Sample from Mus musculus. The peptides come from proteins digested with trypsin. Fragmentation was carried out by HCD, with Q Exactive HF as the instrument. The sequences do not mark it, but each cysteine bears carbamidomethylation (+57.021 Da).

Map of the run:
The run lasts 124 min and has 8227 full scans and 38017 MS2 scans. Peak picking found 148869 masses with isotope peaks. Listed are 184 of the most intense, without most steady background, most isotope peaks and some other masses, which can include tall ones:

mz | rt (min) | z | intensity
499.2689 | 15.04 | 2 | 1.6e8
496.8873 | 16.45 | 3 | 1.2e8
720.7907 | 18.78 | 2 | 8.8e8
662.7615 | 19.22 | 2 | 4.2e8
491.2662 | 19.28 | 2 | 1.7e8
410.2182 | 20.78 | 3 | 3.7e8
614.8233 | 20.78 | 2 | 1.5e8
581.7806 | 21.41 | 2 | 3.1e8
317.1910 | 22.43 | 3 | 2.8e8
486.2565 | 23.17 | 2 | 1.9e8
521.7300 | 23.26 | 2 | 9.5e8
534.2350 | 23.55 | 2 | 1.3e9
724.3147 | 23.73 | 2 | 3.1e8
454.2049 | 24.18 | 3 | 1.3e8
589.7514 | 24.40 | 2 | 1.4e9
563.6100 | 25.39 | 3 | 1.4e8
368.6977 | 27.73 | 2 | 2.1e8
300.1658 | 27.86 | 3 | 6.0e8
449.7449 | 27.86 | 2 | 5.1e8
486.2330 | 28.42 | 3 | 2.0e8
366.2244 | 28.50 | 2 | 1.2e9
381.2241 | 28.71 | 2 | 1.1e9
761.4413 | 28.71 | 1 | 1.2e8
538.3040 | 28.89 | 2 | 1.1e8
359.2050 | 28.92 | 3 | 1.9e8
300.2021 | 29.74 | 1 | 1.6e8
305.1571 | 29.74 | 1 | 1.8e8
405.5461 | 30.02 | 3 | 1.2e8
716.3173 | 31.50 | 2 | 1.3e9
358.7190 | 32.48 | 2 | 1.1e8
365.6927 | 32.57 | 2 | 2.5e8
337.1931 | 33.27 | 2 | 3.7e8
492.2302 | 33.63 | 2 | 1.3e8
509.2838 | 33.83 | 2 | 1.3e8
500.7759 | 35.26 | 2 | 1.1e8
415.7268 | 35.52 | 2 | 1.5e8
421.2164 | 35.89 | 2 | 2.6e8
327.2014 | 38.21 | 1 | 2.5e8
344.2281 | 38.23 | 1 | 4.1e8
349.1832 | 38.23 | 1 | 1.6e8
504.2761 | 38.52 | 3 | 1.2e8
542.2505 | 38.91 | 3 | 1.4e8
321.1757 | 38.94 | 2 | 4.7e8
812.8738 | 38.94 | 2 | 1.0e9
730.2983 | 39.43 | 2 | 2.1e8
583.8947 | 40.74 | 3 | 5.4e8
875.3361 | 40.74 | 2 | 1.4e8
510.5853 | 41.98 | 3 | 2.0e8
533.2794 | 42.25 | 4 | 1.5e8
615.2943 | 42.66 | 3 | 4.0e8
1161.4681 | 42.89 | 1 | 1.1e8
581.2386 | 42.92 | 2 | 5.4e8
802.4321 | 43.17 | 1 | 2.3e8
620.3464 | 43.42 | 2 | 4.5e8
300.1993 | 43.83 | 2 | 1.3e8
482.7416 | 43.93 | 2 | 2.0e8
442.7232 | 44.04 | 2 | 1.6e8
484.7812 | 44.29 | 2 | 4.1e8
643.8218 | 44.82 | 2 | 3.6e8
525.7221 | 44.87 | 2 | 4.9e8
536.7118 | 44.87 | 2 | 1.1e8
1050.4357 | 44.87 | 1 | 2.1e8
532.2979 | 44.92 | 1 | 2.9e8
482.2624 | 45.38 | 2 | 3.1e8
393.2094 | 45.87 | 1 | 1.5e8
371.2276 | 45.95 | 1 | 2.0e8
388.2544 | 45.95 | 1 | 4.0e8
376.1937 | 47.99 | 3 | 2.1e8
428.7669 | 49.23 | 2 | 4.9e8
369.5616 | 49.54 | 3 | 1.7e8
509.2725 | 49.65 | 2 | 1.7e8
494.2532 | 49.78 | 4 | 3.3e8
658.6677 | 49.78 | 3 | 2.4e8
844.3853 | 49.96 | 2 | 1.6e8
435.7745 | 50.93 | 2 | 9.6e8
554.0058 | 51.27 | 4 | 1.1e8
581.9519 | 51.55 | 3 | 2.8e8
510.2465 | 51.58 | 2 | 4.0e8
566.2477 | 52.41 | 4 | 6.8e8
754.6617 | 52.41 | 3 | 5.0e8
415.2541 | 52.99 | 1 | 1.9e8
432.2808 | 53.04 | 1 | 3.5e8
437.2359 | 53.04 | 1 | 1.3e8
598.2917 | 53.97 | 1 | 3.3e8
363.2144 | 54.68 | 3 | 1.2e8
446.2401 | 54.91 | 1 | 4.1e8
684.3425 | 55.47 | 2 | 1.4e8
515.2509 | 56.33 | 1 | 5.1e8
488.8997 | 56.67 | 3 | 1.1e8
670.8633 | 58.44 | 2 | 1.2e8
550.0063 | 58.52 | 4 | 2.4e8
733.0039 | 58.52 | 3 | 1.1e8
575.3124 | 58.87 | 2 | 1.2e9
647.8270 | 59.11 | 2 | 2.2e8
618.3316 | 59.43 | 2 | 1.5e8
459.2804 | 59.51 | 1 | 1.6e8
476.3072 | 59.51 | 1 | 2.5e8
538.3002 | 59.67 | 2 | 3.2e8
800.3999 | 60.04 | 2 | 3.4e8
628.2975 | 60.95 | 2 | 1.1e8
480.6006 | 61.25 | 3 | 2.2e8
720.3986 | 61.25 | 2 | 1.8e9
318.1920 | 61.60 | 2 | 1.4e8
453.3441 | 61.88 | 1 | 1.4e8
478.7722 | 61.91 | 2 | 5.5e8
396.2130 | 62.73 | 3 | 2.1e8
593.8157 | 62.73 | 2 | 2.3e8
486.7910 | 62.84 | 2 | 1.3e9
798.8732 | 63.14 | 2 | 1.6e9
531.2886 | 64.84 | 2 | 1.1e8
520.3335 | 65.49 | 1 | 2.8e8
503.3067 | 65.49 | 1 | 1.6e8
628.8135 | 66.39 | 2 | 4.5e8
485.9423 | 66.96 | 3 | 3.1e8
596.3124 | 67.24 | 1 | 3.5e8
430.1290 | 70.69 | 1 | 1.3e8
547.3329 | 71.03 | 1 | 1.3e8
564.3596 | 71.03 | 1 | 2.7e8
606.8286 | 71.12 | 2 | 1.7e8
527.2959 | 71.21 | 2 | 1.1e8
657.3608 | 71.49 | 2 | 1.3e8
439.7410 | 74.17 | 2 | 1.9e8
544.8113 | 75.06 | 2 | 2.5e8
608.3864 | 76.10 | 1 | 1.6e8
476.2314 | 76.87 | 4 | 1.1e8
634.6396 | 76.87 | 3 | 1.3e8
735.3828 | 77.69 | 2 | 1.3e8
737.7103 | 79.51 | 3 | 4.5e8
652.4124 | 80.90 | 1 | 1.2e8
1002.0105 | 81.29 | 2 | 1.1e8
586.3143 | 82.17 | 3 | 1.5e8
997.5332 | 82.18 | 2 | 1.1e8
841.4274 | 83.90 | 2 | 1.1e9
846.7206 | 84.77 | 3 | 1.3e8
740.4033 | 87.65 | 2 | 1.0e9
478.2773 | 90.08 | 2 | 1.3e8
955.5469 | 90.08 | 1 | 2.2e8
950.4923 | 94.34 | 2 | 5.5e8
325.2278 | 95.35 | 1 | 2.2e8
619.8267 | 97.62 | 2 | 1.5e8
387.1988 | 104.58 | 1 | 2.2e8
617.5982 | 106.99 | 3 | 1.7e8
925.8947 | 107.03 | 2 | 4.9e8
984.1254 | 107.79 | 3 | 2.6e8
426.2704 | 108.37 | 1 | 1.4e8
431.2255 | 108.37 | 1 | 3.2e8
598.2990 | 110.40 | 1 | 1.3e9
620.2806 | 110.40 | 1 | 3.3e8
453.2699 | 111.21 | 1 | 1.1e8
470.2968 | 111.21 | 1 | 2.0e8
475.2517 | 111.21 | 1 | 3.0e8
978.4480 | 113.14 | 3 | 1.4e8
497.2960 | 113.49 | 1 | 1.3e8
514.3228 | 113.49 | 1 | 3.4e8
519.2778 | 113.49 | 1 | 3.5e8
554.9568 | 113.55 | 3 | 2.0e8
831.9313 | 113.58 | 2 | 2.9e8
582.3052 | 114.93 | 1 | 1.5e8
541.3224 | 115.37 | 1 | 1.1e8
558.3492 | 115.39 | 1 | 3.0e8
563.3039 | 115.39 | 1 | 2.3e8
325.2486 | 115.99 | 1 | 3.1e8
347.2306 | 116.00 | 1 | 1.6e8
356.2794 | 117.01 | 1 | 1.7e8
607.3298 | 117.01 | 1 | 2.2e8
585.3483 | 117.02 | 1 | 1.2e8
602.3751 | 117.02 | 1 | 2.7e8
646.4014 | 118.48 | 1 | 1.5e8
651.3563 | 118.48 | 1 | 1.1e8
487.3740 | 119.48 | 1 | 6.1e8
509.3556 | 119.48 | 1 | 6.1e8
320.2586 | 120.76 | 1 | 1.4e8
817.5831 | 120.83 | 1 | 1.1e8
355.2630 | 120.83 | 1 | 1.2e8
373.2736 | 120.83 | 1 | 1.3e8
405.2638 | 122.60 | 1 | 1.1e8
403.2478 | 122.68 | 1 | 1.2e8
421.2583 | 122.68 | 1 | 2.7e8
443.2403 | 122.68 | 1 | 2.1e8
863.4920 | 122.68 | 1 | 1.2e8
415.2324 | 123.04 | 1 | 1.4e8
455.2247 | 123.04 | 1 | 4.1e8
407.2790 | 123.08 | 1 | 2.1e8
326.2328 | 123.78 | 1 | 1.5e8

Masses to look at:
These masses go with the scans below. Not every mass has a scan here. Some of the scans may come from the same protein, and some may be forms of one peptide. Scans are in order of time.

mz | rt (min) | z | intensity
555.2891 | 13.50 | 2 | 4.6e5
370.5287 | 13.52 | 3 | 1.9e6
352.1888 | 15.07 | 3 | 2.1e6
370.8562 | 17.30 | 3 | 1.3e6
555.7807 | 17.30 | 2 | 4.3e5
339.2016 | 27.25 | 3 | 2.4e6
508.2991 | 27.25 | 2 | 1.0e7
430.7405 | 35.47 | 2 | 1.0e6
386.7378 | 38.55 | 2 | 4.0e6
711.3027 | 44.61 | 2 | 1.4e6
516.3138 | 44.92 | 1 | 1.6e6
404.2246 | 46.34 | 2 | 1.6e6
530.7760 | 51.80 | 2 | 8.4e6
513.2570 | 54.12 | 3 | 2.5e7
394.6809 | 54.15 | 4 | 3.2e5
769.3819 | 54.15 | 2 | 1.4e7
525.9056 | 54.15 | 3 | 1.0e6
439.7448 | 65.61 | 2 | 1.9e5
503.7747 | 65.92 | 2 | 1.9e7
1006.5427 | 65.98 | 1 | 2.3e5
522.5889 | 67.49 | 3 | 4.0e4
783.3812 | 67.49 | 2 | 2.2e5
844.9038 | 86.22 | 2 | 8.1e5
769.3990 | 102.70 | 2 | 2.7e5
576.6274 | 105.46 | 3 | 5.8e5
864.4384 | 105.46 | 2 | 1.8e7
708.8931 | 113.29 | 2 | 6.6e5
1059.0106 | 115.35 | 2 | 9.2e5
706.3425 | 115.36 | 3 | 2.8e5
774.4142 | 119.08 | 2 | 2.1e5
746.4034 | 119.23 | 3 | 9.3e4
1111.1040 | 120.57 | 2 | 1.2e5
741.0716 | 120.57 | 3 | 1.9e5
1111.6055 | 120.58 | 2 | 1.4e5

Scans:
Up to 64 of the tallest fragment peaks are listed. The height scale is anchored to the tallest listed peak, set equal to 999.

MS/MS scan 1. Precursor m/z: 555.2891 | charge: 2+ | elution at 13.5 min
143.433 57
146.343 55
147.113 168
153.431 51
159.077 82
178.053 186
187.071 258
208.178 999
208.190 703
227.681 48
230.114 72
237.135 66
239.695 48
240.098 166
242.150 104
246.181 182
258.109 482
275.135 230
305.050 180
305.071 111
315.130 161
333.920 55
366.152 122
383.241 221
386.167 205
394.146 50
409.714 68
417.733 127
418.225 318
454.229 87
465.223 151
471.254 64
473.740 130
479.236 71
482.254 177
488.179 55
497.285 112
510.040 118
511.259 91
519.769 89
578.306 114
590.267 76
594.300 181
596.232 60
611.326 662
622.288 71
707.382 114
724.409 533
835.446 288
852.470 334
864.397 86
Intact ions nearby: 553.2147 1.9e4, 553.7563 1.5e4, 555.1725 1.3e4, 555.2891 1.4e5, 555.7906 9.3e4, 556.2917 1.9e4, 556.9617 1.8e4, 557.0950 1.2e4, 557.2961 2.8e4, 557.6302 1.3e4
Assignment: AGEQINNHVK, very strong, 99%
Protein: Corticosteroid-binding globulin (Serpina6, Q06770)
Annotation: y5 at 611.326 | y6 at 724.409 | b3 at 258.109 | y7 at 852.470 | y7-NH3 2+ at 418.225 | y7-NH3 at 835.446 | internal-GE at 187.071 | y3 at 383.241 | b4 at 386.167 | y2 at 246.181 | y5-NH3 at 594.300 | y8-H2O 2+ at 482.254 | y1 at 147.113 | b3-H2O at 240.098 | internal-GEQ at 315.130 | internal-NNHV at 465.223 | internal-NNH at 366.152 | y6-NH3 at 707.382 | y4 at 497.285 | internal-QI at 242.150 | y9-NH3 2+ at 511.259 | y9 2+ at 519.769 | b8 at 864.397 | internal-GE-CO at 159.077 | a3 at 230.114 | internal-INNH at 479.236 | internal-HV at 237.135

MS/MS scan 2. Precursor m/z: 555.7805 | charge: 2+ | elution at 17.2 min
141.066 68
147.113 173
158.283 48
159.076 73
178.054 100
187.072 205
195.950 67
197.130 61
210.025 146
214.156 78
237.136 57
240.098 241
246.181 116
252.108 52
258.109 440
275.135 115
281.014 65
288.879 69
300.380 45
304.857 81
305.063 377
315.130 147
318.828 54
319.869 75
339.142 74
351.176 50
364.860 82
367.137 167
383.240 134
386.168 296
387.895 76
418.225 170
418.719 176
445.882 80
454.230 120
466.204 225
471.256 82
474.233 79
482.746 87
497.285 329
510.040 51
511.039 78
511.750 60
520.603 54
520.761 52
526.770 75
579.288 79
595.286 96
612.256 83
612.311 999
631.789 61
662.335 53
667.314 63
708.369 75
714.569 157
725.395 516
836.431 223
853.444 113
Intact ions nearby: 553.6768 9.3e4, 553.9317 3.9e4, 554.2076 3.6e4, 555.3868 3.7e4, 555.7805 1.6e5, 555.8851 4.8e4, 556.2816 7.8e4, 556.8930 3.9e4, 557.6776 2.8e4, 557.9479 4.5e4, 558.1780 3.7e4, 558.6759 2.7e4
Compared with scan 1, this peptide measures about 0.98 Da heavier. Shared peaks include that scan's b3, b4, y1, y2, y3 and y4. Moved by the same mass: scan 1's y5 to 612.311, y6 to 725.395.
Assignment: AGEQIN[Deamidated]NHVK, strong, 95%
Protein: Corticosteroid-binding globulin (Serpina6, Q06770)
Annotation: y5 at 612.311 | y6 at 725.395 | b3 at 258.109 | y4 at 497.285 | b4 at 386.168 | b3-H2O at 240.098 | internal-N[Deamidated]NHV at 466.204 | y7-NH3 at 836.431 | internal-GE at 187.072 | y7-NH3 2+ at 418.719 | y1 at 147.113 | internal-N[Deamidated]NH at 367.137 | internal-GEQ at 315.130 | y3 at 383.240 | y2 at 246.181 | y5-NH3 at 595.286 | y8-H2O 2+ at 482.746 | y6-NH3 at 708.369 | internal-GE-CO at 159.076 | y9-NH3 2+ at 511.750 | internal-HV at 237.136 | internal-NH at 252.108 | internal-NHV at 351.176

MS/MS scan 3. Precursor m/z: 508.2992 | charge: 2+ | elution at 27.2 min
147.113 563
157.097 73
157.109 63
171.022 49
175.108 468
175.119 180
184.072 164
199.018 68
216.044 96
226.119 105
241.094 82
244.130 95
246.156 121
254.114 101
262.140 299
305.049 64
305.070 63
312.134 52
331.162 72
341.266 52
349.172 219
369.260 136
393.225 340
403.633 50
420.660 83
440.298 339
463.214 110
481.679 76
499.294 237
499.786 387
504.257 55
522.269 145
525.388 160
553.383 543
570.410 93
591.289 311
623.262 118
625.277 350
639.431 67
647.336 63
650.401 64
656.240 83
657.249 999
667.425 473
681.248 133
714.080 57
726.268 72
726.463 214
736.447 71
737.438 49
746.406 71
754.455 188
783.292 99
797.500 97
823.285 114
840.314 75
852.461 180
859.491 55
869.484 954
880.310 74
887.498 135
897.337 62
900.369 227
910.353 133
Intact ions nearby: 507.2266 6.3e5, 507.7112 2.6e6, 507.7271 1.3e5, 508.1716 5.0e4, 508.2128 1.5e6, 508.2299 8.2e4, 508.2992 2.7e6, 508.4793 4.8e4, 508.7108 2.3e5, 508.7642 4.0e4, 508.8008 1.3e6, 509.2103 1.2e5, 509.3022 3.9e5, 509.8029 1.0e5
Assignment: RLVALNSDK, very strong, 99%
Protein: Corticosteroid-binding globulin (Serpina6, Q06770)
Annotation: b8 at 869.484 | y1 at 147.113 | b5 at 553.383 | b6 at 667.425 | prec-NH3 2+ at 499.786 | b4 at 440.298 | y2 at 262.140 | prec-H2O 2+ at 499.294 | y3 at 349.172 | a7 at 726.463 | b7 at 754.455 | b8-NH3 at 852.461 | a5 at 525.388 | b3 at 369.260 | y4 at 463.214 | y2-H2O at 244.130 | y3-H2O at 331.162 | b7-H2O at 736.447 | y7 at 746.406 | a6 at 639.431 | b6-NH3 at 650.401 | y6 at 647.336 | y8 at 859.491 | a3 at 341.266 | b7-NH3 at 737.438

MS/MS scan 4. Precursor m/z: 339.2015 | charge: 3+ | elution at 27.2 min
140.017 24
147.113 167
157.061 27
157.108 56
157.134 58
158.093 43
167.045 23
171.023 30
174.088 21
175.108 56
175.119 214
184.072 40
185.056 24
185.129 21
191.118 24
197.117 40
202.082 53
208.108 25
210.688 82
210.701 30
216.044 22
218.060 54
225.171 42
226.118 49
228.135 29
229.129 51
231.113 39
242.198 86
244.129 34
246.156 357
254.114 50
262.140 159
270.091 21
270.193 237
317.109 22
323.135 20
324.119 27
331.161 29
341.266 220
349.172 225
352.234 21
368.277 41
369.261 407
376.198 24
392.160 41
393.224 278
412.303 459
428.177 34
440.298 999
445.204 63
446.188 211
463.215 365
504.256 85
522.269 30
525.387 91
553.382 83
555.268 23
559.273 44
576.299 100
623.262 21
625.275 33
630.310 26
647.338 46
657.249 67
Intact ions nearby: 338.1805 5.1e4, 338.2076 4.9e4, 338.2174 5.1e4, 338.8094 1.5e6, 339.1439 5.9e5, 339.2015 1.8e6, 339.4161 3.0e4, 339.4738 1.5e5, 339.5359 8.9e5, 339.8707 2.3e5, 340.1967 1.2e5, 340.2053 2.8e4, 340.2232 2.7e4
Same neutral mass as scan 3, at another charge and at about the same time. Recurring here: that scan's b3, b4, b5, y1, y2, y3, y4 and y6.
Assignment: RLVALNSDK, very strong, 99%
Protein: Corticosteroid-binding globulin (Serpina6, Q06770)
Annotation: b4 at 440.298 | a4 at 412.303 | b3 at 369.261 | y4 at 463.215 | b2 at 270.193 | y3 at 349.172 | a3 at 341.266 | y4-NH3 at 446.188 | y1 at 147.113 | y2 at 262.140 | y5 at 576.299 | a5 at 525.387 | a2 at 242.198 | b5 at 553.382 | y4-H2O at 445.204 | internal-AL-CO at 157.134 | internal-NS at 202.082 | y6 at 647.338 | y5-NH3 at 559.273 | internal-NS-H2O at 184.072 | y2-H2O at 244.129 | y3-H2O at 331.161 | internal-LN at 228.135 | y6-NH3 at 630.310 | internal-NSD at 317.109 | b3-NH3 at 352.234 | internal-NS-CO at 174.088 | internal-AL at 185.129

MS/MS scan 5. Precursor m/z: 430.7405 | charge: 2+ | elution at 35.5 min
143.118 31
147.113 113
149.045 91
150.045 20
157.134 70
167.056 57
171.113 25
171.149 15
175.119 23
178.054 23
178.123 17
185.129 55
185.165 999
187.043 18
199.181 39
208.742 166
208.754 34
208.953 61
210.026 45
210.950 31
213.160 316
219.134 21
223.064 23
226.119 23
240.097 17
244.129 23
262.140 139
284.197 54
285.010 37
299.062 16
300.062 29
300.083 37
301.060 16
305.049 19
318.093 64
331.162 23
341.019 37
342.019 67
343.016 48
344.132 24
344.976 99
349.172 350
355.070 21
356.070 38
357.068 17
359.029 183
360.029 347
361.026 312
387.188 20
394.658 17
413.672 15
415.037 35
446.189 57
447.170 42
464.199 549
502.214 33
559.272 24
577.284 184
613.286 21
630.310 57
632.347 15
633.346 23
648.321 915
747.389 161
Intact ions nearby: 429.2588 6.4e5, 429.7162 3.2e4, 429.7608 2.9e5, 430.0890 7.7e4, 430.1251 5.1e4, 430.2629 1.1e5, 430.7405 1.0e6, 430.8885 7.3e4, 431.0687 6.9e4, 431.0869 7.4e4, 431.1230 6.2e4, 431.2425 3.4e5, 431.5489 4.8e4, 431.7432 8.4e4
Relative to scan 4, this peptide measures about 155.12 Da lighter. Recurring here: scan 4's y1, y2 and y3.
Assignment: LVALN[Deamidated]SDK, very strong, 99%
Protein: Corticosteroid-binding globulin (Serpina6, Q06770)
Annotation: a2 at 185.165 | y6 at 648.321 | y4 at 464.199 | y3 at 349.172 | b2 at 213.160 | y5 at 577.284 | y7 at 747.389 | y2 at 262.140 | y1 at 147.113 | internal-AL-CO at 157.134 | internal-N[Deamidated]SD at 318.093 | y4-H2O at 446.189 | y6-H2O at 630.310 | internal-AL at 185.129 | b3 at 284.197 | y4-NH3 at 447.170 | internal-N[Deamidated]SD-H2O at 300.083 | internal-VA-CO at 143.118 | internal-VA at 171.113 | y5-H2O at 559.272 | y2-H2O at 244.129 | y3-H2O at 331.162 | internal-ALN[Deamidated]S at 387.188

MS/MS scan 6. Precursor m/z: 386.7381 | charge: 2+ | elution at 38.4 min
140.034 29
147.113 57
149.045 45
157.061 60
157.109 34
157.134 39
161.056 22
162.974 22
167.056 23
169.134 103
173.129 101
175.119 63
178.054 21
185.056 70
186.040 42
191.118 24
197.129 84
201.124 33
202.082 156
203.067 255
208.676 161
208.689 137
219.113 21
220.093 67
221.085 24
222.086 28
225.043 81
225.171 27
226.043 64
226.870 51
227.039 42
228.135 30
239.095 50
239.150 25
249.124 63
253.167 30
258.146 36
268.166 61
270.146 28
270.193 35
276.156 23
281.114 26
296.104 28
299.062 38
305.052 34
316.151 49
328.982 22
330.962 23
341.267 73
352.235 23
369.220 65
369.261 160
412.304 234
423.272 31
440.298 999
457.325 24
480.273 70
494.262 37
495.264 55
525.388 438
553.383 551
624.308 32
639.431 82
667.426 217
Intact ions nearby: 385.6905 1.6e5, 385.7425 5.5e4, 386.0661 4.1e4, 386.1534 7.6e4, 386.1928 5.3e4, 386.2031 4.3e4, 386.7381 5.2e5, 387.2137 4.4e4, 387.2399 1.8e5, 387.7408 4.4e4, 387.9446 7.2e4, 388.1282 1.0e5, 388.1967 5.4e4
Relative to scan 4, this peptide measures about 243.12 Da lighter. The peaks in common include that scan's b2, b3, b4 and b5. Shifted by that mass: scan 4's y4 to 220.093 (y2 here).
Assignment: RLVALNS, strong, 95%
Protein: Corticosteroid-binding globulin (Serpina6, Q06770)
Annotation: b4 at 440.298 | b5 at 553.383 | a5 at 525.388 | y2-NH3 at 203.067 | a4 at 412.304 | b6 at 667.426 | b3 at 369.261 | y2-H2O at 202.082 | a6 at 639.431 | a3 at 341.267 | y2 at 220.093 | y3-NH3 at 316.151 | b2 at 270.193 | b4-NH3 at 423.272 | internal-LN at 228.135 | b2-NH3 at 253.167 | b3-NH3 at 352.235

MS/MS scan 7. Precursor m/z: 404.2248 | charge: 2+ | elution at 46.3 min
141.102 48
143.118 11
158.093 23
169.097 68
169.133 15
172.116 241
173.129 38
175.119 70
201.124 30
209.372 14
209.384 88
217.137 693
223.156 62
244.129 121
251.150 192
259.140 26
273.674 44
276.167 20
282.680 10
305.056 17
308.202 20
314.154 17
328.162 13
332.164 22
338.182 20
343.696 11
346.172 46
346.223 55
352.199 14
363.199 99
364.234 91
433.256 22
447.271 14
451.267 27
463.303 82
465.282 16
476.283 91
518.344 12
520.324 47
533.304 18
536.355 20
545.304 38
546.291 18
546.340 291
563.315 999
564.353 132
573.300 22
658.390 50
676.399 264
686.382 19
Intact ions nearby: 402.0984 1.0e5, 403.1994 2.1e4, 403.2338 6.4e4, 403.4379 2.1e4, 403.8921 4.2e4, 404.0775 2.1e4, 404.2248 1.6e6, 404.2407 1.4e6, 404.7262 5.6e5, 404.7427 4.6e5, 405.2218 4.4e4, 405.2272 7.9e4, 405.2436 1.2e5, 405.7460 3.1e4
Assignment: MLSLSTR, very strong, 99%
Protein: Corticosteroid-binding globulin (Serpina6, Q06770)
Annotation: y5 at 563.315 | a2 at 217.137 | y6 at 676.399 | y3 at 363.199 | y4 at 476.283 | y1 at 175.119 | y6-H2O at 658.390 | y3-NH3 at 346.172 | y5-H2O at 545.304 | internal-LS-CO at 173.129 | internal-LS at 201.124 | y2-NH3 at 259.140 | y1-NH3 at 158.093 | b3 at 332.164 | y2 at 276.167 | y5-NH3 at 546.291 | b3-H2O at 314.154

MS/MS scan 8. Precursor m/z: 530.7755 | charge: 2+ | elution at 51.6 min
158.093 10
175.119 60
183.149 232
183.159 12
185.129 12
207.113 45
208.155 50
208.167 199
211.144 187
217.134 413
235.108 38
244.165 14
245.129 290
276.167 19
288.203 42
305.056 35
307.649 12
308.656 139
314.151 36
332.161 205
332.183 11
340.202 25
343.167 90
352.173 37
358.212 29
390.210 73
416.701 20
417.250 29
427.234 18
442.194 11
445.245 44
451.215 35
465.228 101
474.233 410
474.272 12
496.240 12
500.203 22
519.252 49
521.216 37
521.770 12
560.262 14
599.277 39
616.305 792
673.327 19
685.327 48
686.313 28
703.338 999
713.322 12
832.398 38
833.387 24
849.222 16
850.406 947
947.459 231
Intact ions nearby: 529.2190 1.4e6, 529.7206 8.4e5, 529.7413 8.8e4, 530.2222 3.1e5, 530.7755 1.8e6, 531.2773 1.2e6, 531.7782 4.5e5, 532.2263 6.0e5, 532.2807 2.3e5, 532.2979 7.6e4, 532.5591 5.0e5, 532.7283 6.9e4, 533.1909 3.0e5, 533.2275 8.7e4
Assignment: LPFSPENTR, very strong, 99%
Protein: Corticosteroid-binding globulin (Serpina6, Q06770)
Annotation: y6 at 703.338 | y7 at 850.406 | y5 at 616.305 | internal-PF-CO at 217.134 | y8 2+ at 474.233 | internal-PF at 245.129 | a2 at 183.149 | y8 at 947.459 | internal-PFS at 332.161 | b2 at 211.144 | y5 2+ at 308.656 | y8-H2O 2+ at 465.228 | y6-H2O 2+ at 343.167 | y3 at 390.210 | y1 at 175.119 | y4 at 519.252 | y6-H2O at 685.327 | internal-FS-CO at 207.113 | b4 at 445.245 | y5-NH3 at 599.277 | internal-FS at 235.108 | y7-H2O at 832.398 | y6 2+ at 352.173 | internal-PFS-H2O at 314.151 | a4 at 417.250 | b3 at 358.212 | y6-NH3 at 686.313 | b3-H2O at 340.202 | y7-NH3 at 833.387 | y7-H2O 2+ at 416.701 | y2 at 276.167 | b4-H2O at 427.234 | prec-H2O 2+ at 521.770 | internal-PENT at 442.194 | y1-NH3 at 158.093

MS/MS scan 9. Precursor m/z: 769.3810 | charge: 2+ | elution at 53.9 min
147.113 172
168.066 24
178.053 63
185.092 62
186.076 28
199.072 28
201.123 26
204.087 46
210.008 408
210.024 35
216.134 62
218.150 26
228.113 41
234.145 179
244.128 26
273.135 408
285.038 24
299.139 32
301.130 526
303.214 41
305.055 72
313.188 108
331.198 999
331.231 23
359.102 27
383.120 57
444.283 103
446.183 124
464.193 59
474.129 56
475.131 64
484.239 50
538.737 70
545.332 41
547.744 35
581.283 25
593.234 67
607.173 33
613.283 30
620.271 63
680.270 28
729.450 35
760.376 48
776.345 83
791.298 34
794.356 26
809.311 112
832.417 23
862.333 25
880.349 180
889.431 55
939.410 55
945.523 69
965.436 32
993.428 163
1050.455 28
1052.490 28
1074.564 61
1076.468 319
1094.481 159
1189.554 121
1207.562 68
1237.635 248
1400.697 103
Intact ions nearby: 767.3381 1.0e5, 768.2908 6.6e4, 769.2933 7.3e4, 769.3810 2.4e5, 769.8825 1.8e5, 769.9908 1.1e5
Assignment: HYYESEALTIPSK, very strong, 99%
Protein: Corticosteroid-binding globulin (Serpina6, Q06770)
Annotation: y3 at 331.198 | b2 at 301.130 | a2 at 273.135 | b9-H2O at 1076.468 | y11 at 1237.635 | b7 at 880.349 | y2 at 234.145 | y1 at 147.113 | b8 at 993.428 | b9 at 1094.481 | b3-H2O at 446.183 | b10-H2O at 1189.554 | b6 at 809.311 | y3-H2O at 313.188 | y12 at 1400.697 | y4 at 444.283 | b9-H2O 2+ at 538.737 | y9 at 945.523 | b10 at 1207.562 | b4 at 593.234 | internal-PS at 185.092 | y2-H2O at 216.134 | y10 at 1074.564 | b3 at 464.193 | prec-H2O 2+ at 760.376 | y5 at 545.332 | b9 2+ at 547.744 | y7 at 729.450 | b6-H2O at 791.298 | a8 at 965.436 | b5 at 680.270 | b7-H2O at 862.333

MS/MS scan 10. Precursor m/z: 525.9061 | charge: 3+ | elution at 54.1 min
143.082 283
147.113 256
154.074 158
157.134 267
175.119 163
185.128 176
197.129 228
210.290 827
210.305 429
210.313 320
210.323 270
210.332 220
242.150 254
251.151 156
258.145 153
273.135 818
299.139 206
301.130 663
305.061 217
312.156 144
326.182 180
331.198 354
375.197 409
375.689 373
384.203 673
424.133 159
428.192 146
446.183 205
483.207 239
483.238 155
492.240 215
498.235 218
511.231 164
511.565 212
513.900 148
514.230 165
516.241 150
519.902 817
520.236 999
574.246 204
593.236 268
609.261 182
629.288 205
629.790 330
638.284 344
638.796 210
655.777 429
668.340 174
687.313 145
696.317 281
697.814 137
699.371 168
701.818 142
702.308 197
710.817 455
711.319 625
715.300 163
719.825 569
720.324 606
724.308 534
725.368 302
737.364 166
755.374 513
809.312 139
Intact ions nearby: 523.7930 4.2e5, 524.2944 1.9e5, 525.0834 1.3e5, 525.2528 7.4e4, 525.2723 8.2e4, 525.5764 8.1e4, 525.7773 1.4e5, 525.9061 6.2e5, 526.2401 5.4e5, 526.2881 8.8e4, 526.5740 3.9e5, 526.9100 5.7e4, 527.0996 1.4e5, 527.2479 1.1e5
Compared with scan 9, the neutral mass is about 37.95 Da heavier. Shared peaks include scan 9's b2, b4, y1 and y3.
Assignment: HYYESEALTIPSK with a calcium ion in place of two protons (+37.947 Da); the site is not settled, strong, 90%
Protein: Corticosteroid-binding globulin (Serpina6, Q06770)
Annotation: prec-H2O 3+ isotope at 520.236 | a2 at 273.135 | prec-H2O 3+ at 519.902 | b2 at 301.130 | y12-NH3 2+ at 711.319 | y12 2+ isotope at 720.324 | y12 2+ at 719.825 | y12-H2O 2+ at 710.817 | y3 at 331.198 | b4 at 593.236 | y1 at 147.113 | y9 2+ at 492.240 | b3-H2O at 446.183 | y11-H2O 2+ at 629.288 | b12 2+ at 715.300 | b6 2+ at 424.133 | y9-H2O 2+ at 483.238

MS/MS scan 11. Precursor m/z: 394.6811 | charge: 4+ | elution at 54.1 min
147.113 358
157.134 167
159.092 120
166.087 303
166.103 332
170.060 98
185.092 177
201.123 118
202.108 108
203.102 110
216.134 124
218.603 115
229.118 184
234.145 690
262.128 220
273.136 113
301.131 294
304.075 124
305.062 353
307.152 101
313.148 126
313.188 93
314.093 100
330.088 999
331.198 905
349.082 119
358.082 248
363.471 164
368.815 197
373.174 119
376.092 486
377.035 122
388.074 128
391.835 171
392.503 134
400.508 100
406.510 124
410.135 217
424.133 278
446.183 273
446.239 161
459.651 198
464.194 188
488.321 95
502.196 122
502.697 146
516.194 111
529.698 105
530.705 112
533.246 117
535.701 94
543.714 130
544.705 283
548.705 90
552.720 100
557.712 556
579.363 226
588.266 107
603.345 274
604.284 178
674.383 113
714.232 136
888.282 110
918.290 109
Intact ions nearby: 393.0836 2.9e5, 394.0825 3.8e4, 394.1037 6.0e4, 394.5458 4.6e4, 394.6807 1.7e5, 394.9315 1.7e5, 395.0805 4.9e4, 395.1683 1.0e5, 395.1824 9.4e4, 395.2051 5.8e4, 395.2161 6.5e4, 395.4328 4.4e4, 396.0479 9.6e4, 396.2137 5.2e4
Same neutral mass as scan 10, in a different charge state and at about the same time. Recurring here: that scan's b2, b6 2+, y1 and y3.
Assignment: HYYESEALTIPSK with a calcium ion in place of two protons (+37.947 Da) (unlocalised), strong, 90%
Protein: Corticosteroid-binding globulin (Serpina6, Q06770)
Annotation: y3 at 331.198 | y2 at 234.145 | b9-H2O 2+ at 557.712 | y1 at 147.113 | y3 2+ at 166.103 | b2 at 301.131 | b6 2+ at 424.133 | b3-H2O at 446.183 | b7 2+ at 459.651 | b3 at 464.194 | y2-H2O at 216.134 | a2 at 273.136 | b8 2+ at 516.194 | b7 at 918.290 | y3-H2O at 313.188

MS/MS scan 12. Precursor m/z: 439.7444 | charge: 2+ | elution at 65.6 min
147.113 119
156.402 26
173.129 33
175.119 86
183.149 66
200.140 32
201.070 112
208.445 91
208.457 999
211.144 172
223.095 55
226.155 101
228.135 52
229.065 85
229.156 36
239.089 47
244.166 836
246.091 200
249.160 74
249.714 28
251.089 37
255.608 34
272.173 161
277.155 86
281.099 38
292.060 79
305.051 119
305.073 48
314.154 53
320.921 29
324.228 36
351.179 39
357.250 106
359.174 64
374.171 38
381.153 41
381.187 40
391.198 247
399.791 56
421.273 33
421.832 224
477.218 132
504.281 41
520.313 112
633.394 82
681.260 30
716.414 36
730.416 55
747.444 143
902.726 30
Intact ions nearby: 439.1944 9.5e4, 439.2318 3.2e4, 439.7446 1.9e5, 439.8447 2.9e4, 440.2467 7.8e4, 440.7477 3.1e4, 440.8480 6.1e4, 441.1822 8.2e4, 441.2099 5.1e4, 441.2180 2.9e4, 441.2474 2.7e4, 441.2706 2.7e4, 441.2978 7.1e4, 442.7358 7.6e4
Assignment: MNLYIPK, very strong, 99%
Protein: Corticosteroid-binding globulin (Serpina6, Q06770)
Annotation: y2 at 244.166 | internal-NLY at 391.198 | b2 at 246.091 | y6 at 747.444 | y1 at 147.113 | y4 at 520.313 | y3 at 357.250 | y2-H2O at 226.155 | b2-NH3 at 229.065 | y5 at 633.394 | b3 at 359.174 | y6-NH3 at 730.416 | internal-NLYI at 504.281

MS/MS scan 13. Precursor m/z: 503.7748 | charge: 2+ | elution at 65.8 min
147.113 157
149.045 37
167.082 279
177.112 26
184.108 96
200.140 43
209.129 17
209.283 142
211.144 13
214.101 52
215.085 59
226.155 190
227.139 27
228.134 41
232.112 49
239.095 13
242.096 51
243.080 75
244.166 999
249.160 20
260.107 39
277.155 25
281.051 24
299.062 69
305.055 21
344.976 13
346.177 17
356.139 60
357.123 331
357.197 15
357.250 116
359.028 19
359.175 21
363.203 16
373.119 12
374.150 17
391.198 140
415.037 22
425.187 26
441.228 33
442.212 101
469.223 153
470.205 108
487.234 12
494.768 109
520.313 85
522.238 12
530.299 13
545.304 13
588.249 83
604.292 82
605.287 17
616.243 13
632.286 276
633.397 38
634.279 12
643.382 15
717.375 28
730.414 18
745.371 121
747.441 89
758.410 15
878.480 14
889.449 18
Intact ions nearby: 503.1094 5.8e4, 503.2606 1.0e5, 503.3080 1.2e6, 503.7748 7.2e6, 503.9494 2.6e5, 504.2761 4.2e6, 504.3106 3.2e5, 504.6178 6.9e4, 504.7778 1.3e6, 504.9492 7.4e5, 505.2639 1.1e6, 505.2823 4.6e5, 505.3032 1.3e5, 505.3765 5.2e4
Relative to scan 12, this peptide measures about 128.06 Da heavier. Shared peaks include that scan's y1, y2, y3, y4, y5 and y6. Moved by the same mass: scan 12's b2 to 374.150 (b3 here), b3 to 487.234 (b4 here).
Assignment: QMNLYIPK, very strong, 99%
Protein: Corticosteroid-binding globulin (Serpina6, Q06770)
Annotation: y2 at 244.166 | b3-NH3 at 357.123 | b5-H2O at 632.286 | y2-H2O at 226.155 | y1 at 147.113 | b4-H2O at 469.223 | internal-NLY at 391.198 | b6-H2O at 745.371 | y3 at 357.250 | prec-H2O 2+ at 494.768 | b4-NH3 at 470.205 | y6 at 747.441 | y4 at 520.313 | b2-NH3 at 243.080 | b3-H2O at 356.139 | b2-H2O at 242.096 | a2 at 232.112 | internal-NL-CO at 200.140 | internal-NL at 228.134 | b2 at 260.107 | y5 at 633.397 | y2-NH3 at 227.139 | internal-LY at 277.155 | internal-MNL at 359.175 | internal-LY-CO at 249.160 | y6-NH3 at 730.414 | b3 at 374.150 | y7 at 878.480 | internal-IP at 211.144 | b4 at 487.234 | internal-MNLY at 522.238

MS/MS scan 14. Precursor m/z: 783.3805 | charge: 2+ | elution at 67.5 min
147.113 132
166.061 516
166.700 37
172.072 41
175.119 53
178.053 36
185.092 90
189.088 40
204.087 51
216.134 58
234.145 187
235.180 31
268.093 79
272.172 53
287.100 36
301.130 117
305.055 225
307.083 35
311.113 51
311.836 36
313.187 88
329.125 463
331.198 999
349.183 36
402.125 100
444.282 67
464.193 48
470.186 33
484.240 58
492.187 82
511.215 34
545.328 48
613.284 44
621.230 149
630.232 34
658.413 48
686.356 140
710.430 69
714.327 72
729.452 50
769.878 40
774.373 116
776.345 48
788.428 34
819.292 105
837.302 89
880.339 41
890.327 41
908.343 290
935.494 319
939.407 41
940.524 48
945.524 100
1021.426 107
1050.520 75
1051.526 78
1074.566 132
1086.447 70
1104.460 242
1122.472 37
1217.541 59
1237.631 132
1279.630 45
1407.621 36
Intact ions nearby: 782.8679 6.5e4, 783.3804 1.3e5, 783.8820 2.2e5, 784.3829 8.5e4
Relative to scan 9, the neutral mass is about 28.00 Da heavier. Recurring here: that scan's y2, y3, y4, y5, y7, y9, y10 and y11. Shifted by that mass: that scan's b2 to 329.125, b3 to 492.187, b4 to 621.230, b6 to 837.302, b7 to 908.343.
Assignment: [Formyl]-HYYESEALTIPSK, strong, 85%
Protein: Corticosteroid-binding globulin (Serpina6, Q06770)
Annotation: y3 at 331.198 | b1 at 166.061 | b2 at 329.125 | b7 at 908.343 | b9-H2O at 1104.460 | y2 at 234.145 | b4 at 621.230 | y1 at 147.113 | y11 at 1237.631 | y10 at 1074.566 | a2 at 301.130 | prec-H2O 2+ at 774.373 | b8 at 1021.426 | b6-H2O at 819.292 | y9 at 945.524 | internal-PS at 185.092 | b6 at 837.302 | y3-H2O at 313.187 | b3 at 492.187 | y4 at 444.282 | b10-H2O at 1217.541 | y2-H2O at 216.134 | b2-H2O at 311.113 | y7 at 729.452 | y5 at 545.328 | a3 at 464.193 | y6 at 658.413 | b7-H2O at 890.327 | b9 at 1122.472 | b8 2+ at 511.215

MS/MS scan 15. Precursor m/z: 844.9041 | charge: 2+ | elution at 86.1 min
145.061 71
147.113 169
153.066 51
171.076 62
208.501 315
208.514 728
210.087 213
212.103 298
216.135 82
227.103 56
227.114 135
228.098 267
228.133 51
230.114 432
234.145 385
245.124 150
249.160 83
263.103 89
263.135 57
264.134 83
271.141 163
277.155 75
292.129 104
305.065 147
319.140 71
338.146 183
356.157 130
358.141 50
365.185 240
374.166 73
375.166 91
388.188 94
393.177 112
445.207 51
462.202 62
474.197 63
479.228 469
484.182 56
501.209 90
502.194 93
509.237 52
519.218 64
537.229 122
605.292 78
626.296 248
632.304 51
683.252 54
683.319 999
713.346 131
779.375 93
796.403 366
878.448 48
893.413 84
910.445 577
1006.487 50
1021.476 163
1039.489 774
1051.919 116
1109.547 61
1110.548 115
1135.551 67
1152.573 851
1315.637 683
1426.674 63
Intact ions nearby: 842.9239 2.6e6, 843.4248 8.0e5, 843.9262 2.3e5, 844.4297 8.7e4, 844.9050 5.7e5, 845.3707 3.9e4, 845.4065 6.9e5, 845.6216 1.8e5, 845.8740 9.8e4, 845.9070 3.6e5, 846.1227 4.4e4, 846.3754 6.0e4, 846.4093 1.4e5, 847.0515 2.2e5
Assignment: GSTQYLENLGFNMSK, very strong, 99%
Protein: Corticosteroid-binding globulin (Serpina6, Q06770)
Annotation: y6 at 683.319 | y10 at 1152.573 | y9 at 1039.489 | y11 at 1315.637 | y8 at 910.445 | y4 at 479.228 | internal-TQ at 230.114 | y2 at 234.145 | y7 at 796.403 | internal-TQ-H2O at 212.103 | b3-H2O at 228.098 | y5 at 626.296 | y3 at 365.185 | y1 at 147.113 | y9-H2O at 1021.476 | y12-H2O 2+ at 713.346 | b4-H2O at 356.157 | b5 at 537.229 | internal-TQY at 393.177 | internal-QY at 292.129 | y7-NH3 at 779.375 | internal-TQY-H2O at 375.166 | internal-QY-CO at 264.134 | internal-YL-CO at 249.160 | y2-H2O at 216.135 | internal-YL at 277.155 | b4 at 374.166 | b2 at 145.061 | internal-GFN at 319.140 | y10-NH3 at 1135.551 | b5-H2O at 519.218 | y12-NH3 at 1426.674 | y4-NH3 at 462.202 | a5 at 509.237 | internal-NL at 228.133 | b6-H2O at 632.304 | b9 at 1006.487

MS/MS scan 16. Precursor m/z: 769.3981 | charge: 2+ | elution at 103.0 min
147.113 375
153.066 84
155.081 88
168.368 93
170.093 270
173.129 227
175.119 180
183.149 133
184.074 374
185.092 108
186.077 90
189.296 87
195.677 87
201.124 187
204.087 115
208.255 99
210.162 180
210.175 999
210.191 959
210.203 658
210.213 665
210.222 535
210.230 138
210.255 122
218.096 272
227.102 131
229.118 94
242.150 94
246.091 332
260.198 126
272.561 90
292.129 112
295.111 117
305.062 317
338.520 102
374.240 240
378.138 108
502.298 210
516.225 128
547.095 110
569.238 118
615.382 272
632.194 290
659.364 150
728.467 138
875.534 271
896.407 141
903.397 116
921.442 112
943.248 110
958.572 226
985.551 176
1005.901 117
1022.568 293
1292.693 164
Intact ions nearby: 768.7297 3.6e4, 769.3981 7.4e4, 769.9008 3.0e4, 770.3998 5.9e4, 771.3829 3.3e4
Assignment: NMGNVM[Oxidation]FLLQNLK, very strong, 99%
Protein: Corticosteroid-binding globulin (Serpina6, Q06770)
Annotation: y1 at 147.113 | b2 at 246.091 | y8 at 1022.568 | a2 at 218.096 | y5 at 615.382 | y7 at 875.534 | y3 at 374.240 | y8-CH4SO at 958.572 | y4 at 502.298 | y11 at 1292.693 | y6 at 728.467 | b5 at 516.225 | y2 at 260.198

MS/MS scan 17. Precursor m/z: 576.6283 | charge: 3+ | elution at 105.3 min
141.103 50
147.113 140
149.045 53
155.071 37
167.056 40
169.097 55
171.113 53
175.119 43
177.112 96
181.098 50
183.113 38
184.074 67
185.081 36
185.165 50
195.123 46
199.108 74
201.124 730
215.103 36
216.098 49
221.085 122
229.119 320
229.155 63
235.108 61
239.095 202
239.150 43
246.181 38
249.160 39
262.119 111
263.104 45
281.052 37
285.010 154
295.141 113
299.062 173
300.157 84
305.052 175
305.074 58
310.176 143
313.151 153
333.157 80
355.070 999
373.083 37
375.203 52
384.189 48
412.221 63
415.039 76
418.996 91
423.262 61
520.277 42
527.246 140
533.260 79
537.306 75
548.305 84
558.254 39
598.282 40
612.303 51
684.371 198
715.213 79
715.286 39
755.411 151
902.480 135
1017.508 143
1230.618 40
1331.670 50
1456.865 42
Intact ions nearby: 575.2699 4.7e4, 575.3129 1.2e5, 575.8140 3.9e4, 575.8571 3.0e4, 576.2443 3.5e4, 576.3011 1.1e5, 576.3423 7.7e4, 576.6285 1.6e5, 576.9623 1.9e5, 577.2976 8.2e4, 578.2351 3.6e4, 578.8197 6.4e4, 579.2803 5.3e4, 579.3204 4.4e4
Assignment: DLAPTNVDFAFNLYK, very strong, 99%
Protein: Corticosteroid-binding globulin (Serpina6, Q06770)
Annotation: a2 at 201.124 | b2 at 229.119 | y5 at 684.371 | internal-PTN at 313.151 | y6 at 755.411 | y2 at 310.176 | y8 at 1017.508 | internal-PTNVD at 527.246 | y1 at 147.113 | y7 at 902.480 | internal-PTN-H2O at 295.141 | b3 at 300.157 | internal-AFN at 333.157 | y4 at 537.306 | internal-PTNV at 412.221 | y3 at 423.262 | internal-FNL at 375.203 | b6 at 612.303 | y11 at 1331.670 | internal-APTN at 384.189 | y4-NH3 at 520.277 | y10 at 1230.618

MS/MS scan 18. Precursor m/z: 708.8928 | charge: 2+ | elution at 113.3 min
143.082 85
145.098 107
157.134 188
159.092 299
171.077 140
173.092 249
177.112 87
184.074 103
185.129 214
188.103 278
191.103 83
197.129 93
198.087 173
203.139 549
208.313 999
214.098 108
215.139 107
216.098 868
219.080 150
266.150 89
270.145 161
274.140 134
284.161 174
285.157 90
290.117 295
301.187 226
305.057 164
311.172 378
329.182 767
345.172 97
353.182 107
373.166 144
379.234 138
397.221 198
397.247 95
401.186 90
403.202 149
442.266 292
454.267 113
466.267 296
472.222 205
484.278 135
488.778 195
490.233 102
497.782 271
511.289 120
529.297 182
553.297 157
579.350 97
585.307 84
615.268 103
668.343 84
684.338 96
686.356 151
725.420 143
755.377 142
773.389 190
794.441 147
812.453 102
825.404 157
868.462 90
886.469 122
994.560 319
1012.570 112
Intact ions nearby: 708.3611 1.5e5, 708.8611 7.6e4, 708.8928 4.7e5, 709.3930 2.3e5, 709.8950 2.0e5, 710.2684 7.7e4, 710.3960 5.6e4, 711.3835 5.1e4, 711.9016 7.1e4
Assignment: NTLISPVSISMALA, very strong, 99%
Protein: Corticosteroid-binding globulin (Serpina6, Q06770)
Annotation: b2 at 216.098 | b3 at 329.182 | y2 at 203.139 | b3-H2O at 311.172 | b10-H2O at 994.560 | internal-SMA at 290.117 | b4 at 442.266 | a2 at 188.103 | a3 at 301.187 | y2-H2O at 185.129 | b5 at 529.297 | internal-SPV at 284.161 | b2-H2O at 198.087 | internal-ISMA at 403.202 | b8-H2O at 794.441 | b7 at 725.420 | internal-PVSIS at 484.278 | b5-H2O at 511.289 | b10 at 1012.570 | b8 at 812.453 | internal-ISPV at 397.247 | internal-SPV-H2O at 266.150

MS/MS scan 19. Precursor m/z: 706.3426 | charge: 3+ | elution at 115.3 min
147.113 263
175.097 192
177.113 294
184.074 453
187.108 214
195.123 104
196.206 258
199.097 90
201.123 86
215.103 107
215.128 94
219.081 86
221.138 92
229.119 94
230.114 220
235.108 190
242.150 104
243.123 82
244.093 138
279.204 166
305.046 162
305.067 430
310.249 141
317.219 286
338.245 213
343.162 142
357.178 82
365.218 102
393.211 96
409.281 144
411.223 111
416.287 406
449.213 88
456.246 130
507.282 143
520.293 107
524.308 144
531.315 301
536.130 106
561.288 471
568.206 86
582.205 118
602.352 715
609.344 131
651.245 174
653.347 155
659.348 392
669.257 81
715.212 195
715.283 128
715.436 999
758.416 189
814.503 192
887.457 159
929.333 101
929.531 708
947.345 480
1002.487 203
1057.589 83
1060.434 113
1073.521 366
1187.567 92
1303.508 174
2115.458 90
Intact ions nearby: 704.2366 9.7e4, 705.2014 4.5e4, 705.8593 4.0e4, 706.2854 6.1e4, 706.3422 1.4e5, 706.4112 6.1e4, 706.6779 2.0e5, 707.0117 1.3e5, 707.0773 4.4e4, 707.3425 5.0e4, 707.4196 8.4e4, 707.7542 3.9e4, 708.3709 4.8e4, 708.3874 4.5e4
Assignment: FSMSDTYDLQDVLADVGIK, very strong, 99%
Protein: Corticosteroid-binding globulin (Serpina6, Q06770)
Annotation: y7 at 715.436 | y6 at 602.352 | y9 at 929.531 | b8 at 947.345 | y4 at 416.287 | y5 at 531.315 | y3 at 317.219 | y1 at 147.113 | internal-DV-CO at 187.108 | y8 at 814.503 | b2 at 235.108 | b6-H2O at 651.245 | b11 at 1303.508 | internal-QDV at 343.162 | internal-QD at 244.093 | internal-LQDV at 456.246 | b9 at 1060.434 | y10-H2O 2+ at 520.293 | internal-DV at 215.103 | internal-LQ at 242.150 | b8-H2O at 929.333 | internal-DL at 229.119 | internal-SM at 219.081 | b5 at 568.206 | internal-DL-CO at 201.123 | y10 at 1057.589 | internal-DLQ at 357.178 | b6 at 669.257

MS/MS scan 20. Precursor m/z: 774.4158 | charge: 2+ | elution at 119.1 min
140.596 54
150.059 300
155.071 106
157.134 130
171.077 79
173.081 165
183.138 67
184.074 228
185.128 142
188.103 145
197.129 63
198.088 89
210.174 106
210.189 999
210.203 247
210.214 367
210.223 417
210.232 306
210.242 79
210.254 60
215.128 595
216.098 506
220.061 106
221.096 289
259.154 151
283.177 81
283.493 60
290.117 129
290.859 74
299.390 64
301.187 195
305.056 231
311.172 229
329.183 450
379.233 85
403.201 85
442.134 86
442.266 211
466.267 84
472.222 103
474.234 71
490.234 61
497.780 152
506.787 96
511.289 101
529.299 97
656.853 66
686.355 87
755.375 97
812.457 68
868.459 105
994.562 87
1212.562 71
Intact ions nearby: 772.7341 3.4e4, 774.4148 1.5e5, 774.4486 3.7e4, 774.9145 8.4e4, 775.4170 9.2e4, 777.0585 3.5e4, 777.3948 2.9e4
Relative to scan 18, the neutral mass is about 131.05 Da heavier. Recurring here: that scan's b2, b3, b4, b5 and b8.
Assignment: NTLISPVSISMALAM, very strong, 99%
Protein: Corticosteroid-binding globulin (Serpina6, Q06770)
Annotation: b2 at 216.098 | b3 at 329.183 | y1 at 150.059 | y2 at 221.096 | b3-H2O at 311.172 | b4 at 442.266 | a3 at 301.187 | a2 at 188.103 | internal-SMA at 290.117 | b5-H2O at 511.289 | b5 at 529.299 | b2-H2O at 198.088 | b10-H2O at 994.562 | internal-ISMA at 403.201 | b8 at 812.457

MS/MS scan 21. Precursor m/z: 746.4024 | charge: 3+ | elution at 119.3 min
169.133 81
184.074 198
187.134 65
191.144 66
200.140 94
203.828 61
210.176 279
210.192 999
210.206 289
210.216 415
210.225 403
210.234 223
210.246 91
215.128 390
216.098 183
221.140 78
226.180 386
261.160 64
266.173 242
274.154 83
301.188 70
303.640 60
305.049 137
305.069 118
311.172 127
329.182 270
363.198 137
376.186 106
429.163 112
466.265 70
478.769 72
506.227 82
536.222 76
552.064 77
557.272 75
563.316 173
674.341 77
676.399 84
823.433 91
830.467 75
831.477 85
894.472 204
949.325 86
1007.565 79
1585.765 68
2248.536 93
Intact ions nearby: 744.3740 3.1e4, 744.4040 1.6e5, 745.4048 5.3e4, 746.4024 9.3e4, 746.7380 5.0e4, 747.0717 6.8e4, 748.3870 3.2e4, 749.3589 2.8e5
Compared with scan 7, this peptide measures about 1429.75 Da heavier. Shared peaks include that scan's y3, y5 and y6.
Assignment: NTLISPVSISM[Oxidation]ALAM[Oxidation]LSLSTR, strong, 90%
Protein: Corticosteroid-binding globulin (Serpina6, Q06770)
Annotation: b3 at 329.182 | y8 at 894.472 | b2 at 216.098 | y5 at 563.316 | y3 at 363.198 | b3-H2O at 311.172 | y7 at 823.433 | y6 at 676.399 | y9 at 1007.565 | a3 at 301.188

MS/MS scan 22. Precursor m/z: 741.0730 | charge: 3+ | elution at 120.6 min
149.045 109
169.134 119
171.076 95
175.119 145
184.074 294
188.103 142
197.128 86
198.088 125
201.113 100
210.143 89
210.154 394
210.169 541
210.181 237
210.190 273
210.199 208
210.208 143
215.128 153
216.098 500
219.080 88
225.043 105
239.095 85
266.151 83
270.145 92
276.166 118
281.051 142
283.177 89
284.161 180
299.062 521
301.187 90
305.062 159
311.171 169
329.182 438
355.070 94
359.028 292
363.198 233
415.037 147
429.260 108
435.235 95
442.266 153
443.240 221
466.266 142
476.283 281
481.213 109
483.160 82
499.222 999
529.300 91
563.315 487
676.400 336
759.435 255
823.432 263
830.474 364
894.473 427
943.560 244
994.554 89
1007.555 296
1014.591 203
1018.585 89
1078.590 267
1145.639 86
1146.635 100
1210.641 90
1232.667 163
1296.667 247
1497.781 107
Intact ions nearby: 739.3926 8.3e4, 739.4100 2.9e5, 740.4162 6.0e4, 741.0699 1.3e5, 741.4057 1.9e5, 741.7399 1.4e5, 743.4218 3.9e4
Compared with scan 21, this peptide measures about 15.99 Da lighter. Shared peaks include that scan's b2, b3, y3, y5, y6, y7, y8 and y9.
Assignment: NTLISPVSISMALAM[Oxidation]LSLSTR, very strong, 99%
Protein: Corticosteroid-binding globulin (Serpina6, Q06770)
Annotation: b2 at 216.098 | y5 at 563.315 | b3 at 329.182 | y8 at 894.473 | y8-CH4SO at 830.474 | y6 at 676.400 | y9 at 1007.555 | y4 at 476.283 | y10 at 1078.590 | y7 at 823.432 | y7-CH4SO at 759.435 | y12 at 1296.667 | y9-CH4SO at 943.560 | y3 at 363.198 | y10-CH4SO at 1014.591 | internal-SPV at 284.161 | b3-H2O at 311.171 | y12-CH4SO at 1232.667 | b4 at 442.266 | y1 at 175.119 | a2 at 188.103 | b2-H2O at 198.088 | y2 at 276.166 | y11-CH4SO isotope at 1146.635 | b5 at 529.300 | a3 at 301.187 | b10-H2O at 994.554 | y11-CH4SO at 1145.639 | internal-SPV-H2O at 266.151

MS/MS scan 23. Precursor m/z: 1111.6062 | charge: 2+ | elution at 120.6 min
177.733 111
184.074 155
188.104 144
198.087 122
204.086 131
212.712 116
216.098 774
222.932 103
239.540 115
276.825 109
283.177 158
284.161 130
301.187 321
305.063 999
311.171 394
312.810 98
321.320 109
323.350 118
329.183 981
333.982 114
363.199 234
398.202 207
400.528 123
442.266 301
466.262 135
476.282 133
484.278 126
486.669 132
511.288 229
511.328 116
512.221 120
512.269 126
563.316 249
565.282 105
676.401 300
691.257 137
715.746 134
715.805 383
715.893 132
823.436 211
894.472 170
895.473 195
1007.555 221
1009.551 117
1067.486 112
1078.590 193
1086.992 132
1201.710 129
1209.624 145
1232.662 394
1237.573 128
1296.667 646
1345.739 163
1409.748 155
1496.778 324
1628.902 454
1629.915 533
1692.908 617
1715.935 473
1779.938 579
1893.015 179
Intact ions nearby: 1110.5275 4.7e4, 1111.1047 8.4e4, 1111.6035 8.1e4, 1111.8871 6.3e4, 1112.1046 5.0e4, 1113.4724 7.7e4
Assignment: NTLISPVSISMALAM[Oxidation]LSLSTR at M+1, very strong, 99%
Protein: Corticosteroid-binding globulin (Serpina6, Q06770)
Annotation: b3 at 329.183 | b2 at 216.098 | y12 at 1296.667 | y16 at 1692.908 | y17 at 1779.938 | y16-CH4SO isotope at 1629.915 | y17-CH4SO at 1715.935 | y16-CH4SO at 1628.902 | b3-H2O at 311.171 | y12-CH4SO at 1232.662 | y14 at 1496.778 | a3 at 301.187 | b4 at 442.266 | y6 at 676.401 | y5 at 563.316 | y3 at 363.199 | b5-H2O at 511.288 | y9 at 1007.555 | y7 at 823.436 | y8 isotope at 895.473 | y10 at 1078.590 | y18 at 1893.015 | y8 at 894.472 | y13 at 1409.748 | y11 at 1209.624 | a2 at 188.104 | y4 at 476.282 | internal-SPV at 284.161 | internal-PVSIS at 484.278 | b5-NH3 at 512.269 | b2-H2O at 198.087

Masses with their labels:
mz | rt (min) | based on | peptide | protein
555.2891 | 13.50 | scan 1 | AGEQINNHVK | Serpina6
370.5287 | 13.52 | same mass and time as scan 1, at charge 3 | AGEQINNHVK | Serpina6
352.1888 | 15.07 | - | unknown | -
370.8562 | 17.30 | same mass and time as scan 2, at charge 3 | AGEQIN[Deamidated]NHVK | Serpina6
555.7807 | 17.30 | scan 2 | AGEQIN[Deamidated]NHVK | Serpina6
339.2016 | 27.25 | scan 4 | RLVALNSDK | Serpina6
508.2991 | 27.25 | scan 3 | RLVALNSDK | Serpina6
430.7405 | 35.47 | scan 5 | LVALN[Deamidated]SDK | Serpina6
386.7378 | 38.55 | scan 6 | RLVALNS | Serpina6
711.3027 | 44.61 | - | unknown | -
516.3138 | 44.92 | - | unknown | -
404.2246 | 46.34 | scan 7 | MLSLSTR | Serpina6
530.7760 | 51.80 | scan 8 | LPFSPENTR | Serpina6
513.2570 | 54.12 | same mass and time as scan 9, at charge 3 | HYYESEALTIPSK | Serpina6
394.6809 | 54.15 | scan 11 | HYYESEALTIPSK with a calcium ion in place of two protons (+37.947 Da); the site is not settled | Serpina6
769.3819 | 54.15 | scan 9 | HYYESEALTIPSK | Serpina6
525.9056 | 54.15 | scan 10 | HYYESEALTIPSK with a calcium ion in place of two protons (+37.947 Da); the site is not settled | Serpina6
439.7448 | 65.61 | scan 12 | MNLYIPK | Serpina6
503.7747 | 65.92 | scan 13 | QMNLYIPK | Serpina6
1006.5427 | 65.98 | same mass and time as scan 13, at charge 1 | QMNLYIPK | Serpina6
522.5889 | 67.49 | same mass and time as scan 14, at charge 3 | [Formyl]-HYYESEALTIPSK | Serpina6
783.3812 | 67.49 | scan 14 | [Formyl]-HYYESEALTIPSK | Serpina6
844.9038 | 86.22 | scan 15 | GSTQYLENLGFNMSK | Serpina6
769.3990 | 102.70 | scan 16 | NMGNVM[Oxidation]FLLQNLK | Serpina6
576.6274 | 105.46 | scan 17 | DLAPTNVDFAFNLYK | Serpina6
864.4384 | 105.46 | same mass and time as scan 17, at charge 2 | DLAPTNVDFAFNLYK | Serpina6
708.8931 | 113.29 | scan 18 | NTLISPVSISMALA | Serpina6
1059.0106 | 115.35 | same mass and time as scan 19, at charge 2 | FSMSDTYDLQDVLADVGIK | Serpina6
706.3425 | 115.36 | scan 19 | FSMSDTYDLQDVLADVGIK | Serpina6
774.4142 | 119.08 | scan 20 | NTLISPVSISMALAM | Serpina6
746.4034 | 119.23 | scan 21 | NTLISPVSISM[Oxidation]ALAM[Oxidation]LSLSTR | Serpina6
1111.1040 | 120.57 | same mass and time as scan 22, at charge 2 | NTLISPVSISMALAM[Oxidation]LSLSTR | Serpina6
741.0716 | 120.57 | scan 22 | NTLISPVSISMALAM[Oxidation]LSLSTR | Serpina6
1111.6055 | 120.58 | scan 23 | NTLISPVSISMALAM[Oxidation]LSLSTR at M+1 | Serpina6

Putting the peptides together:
- Scans 1, 2, 3, 4, 5, 6, 7, 8, 9, 10, 11, 12, 13, 14, 15, 16, 17, 18, 19, 20, 21, 22 and 23: 16 peptides of Corticosteroid-binding globulin (Serpina6, Q06770). These scans cover residues 33-92, 119-131, 142-154, 159-168, 202-210 and 289-315 of its 397 residues.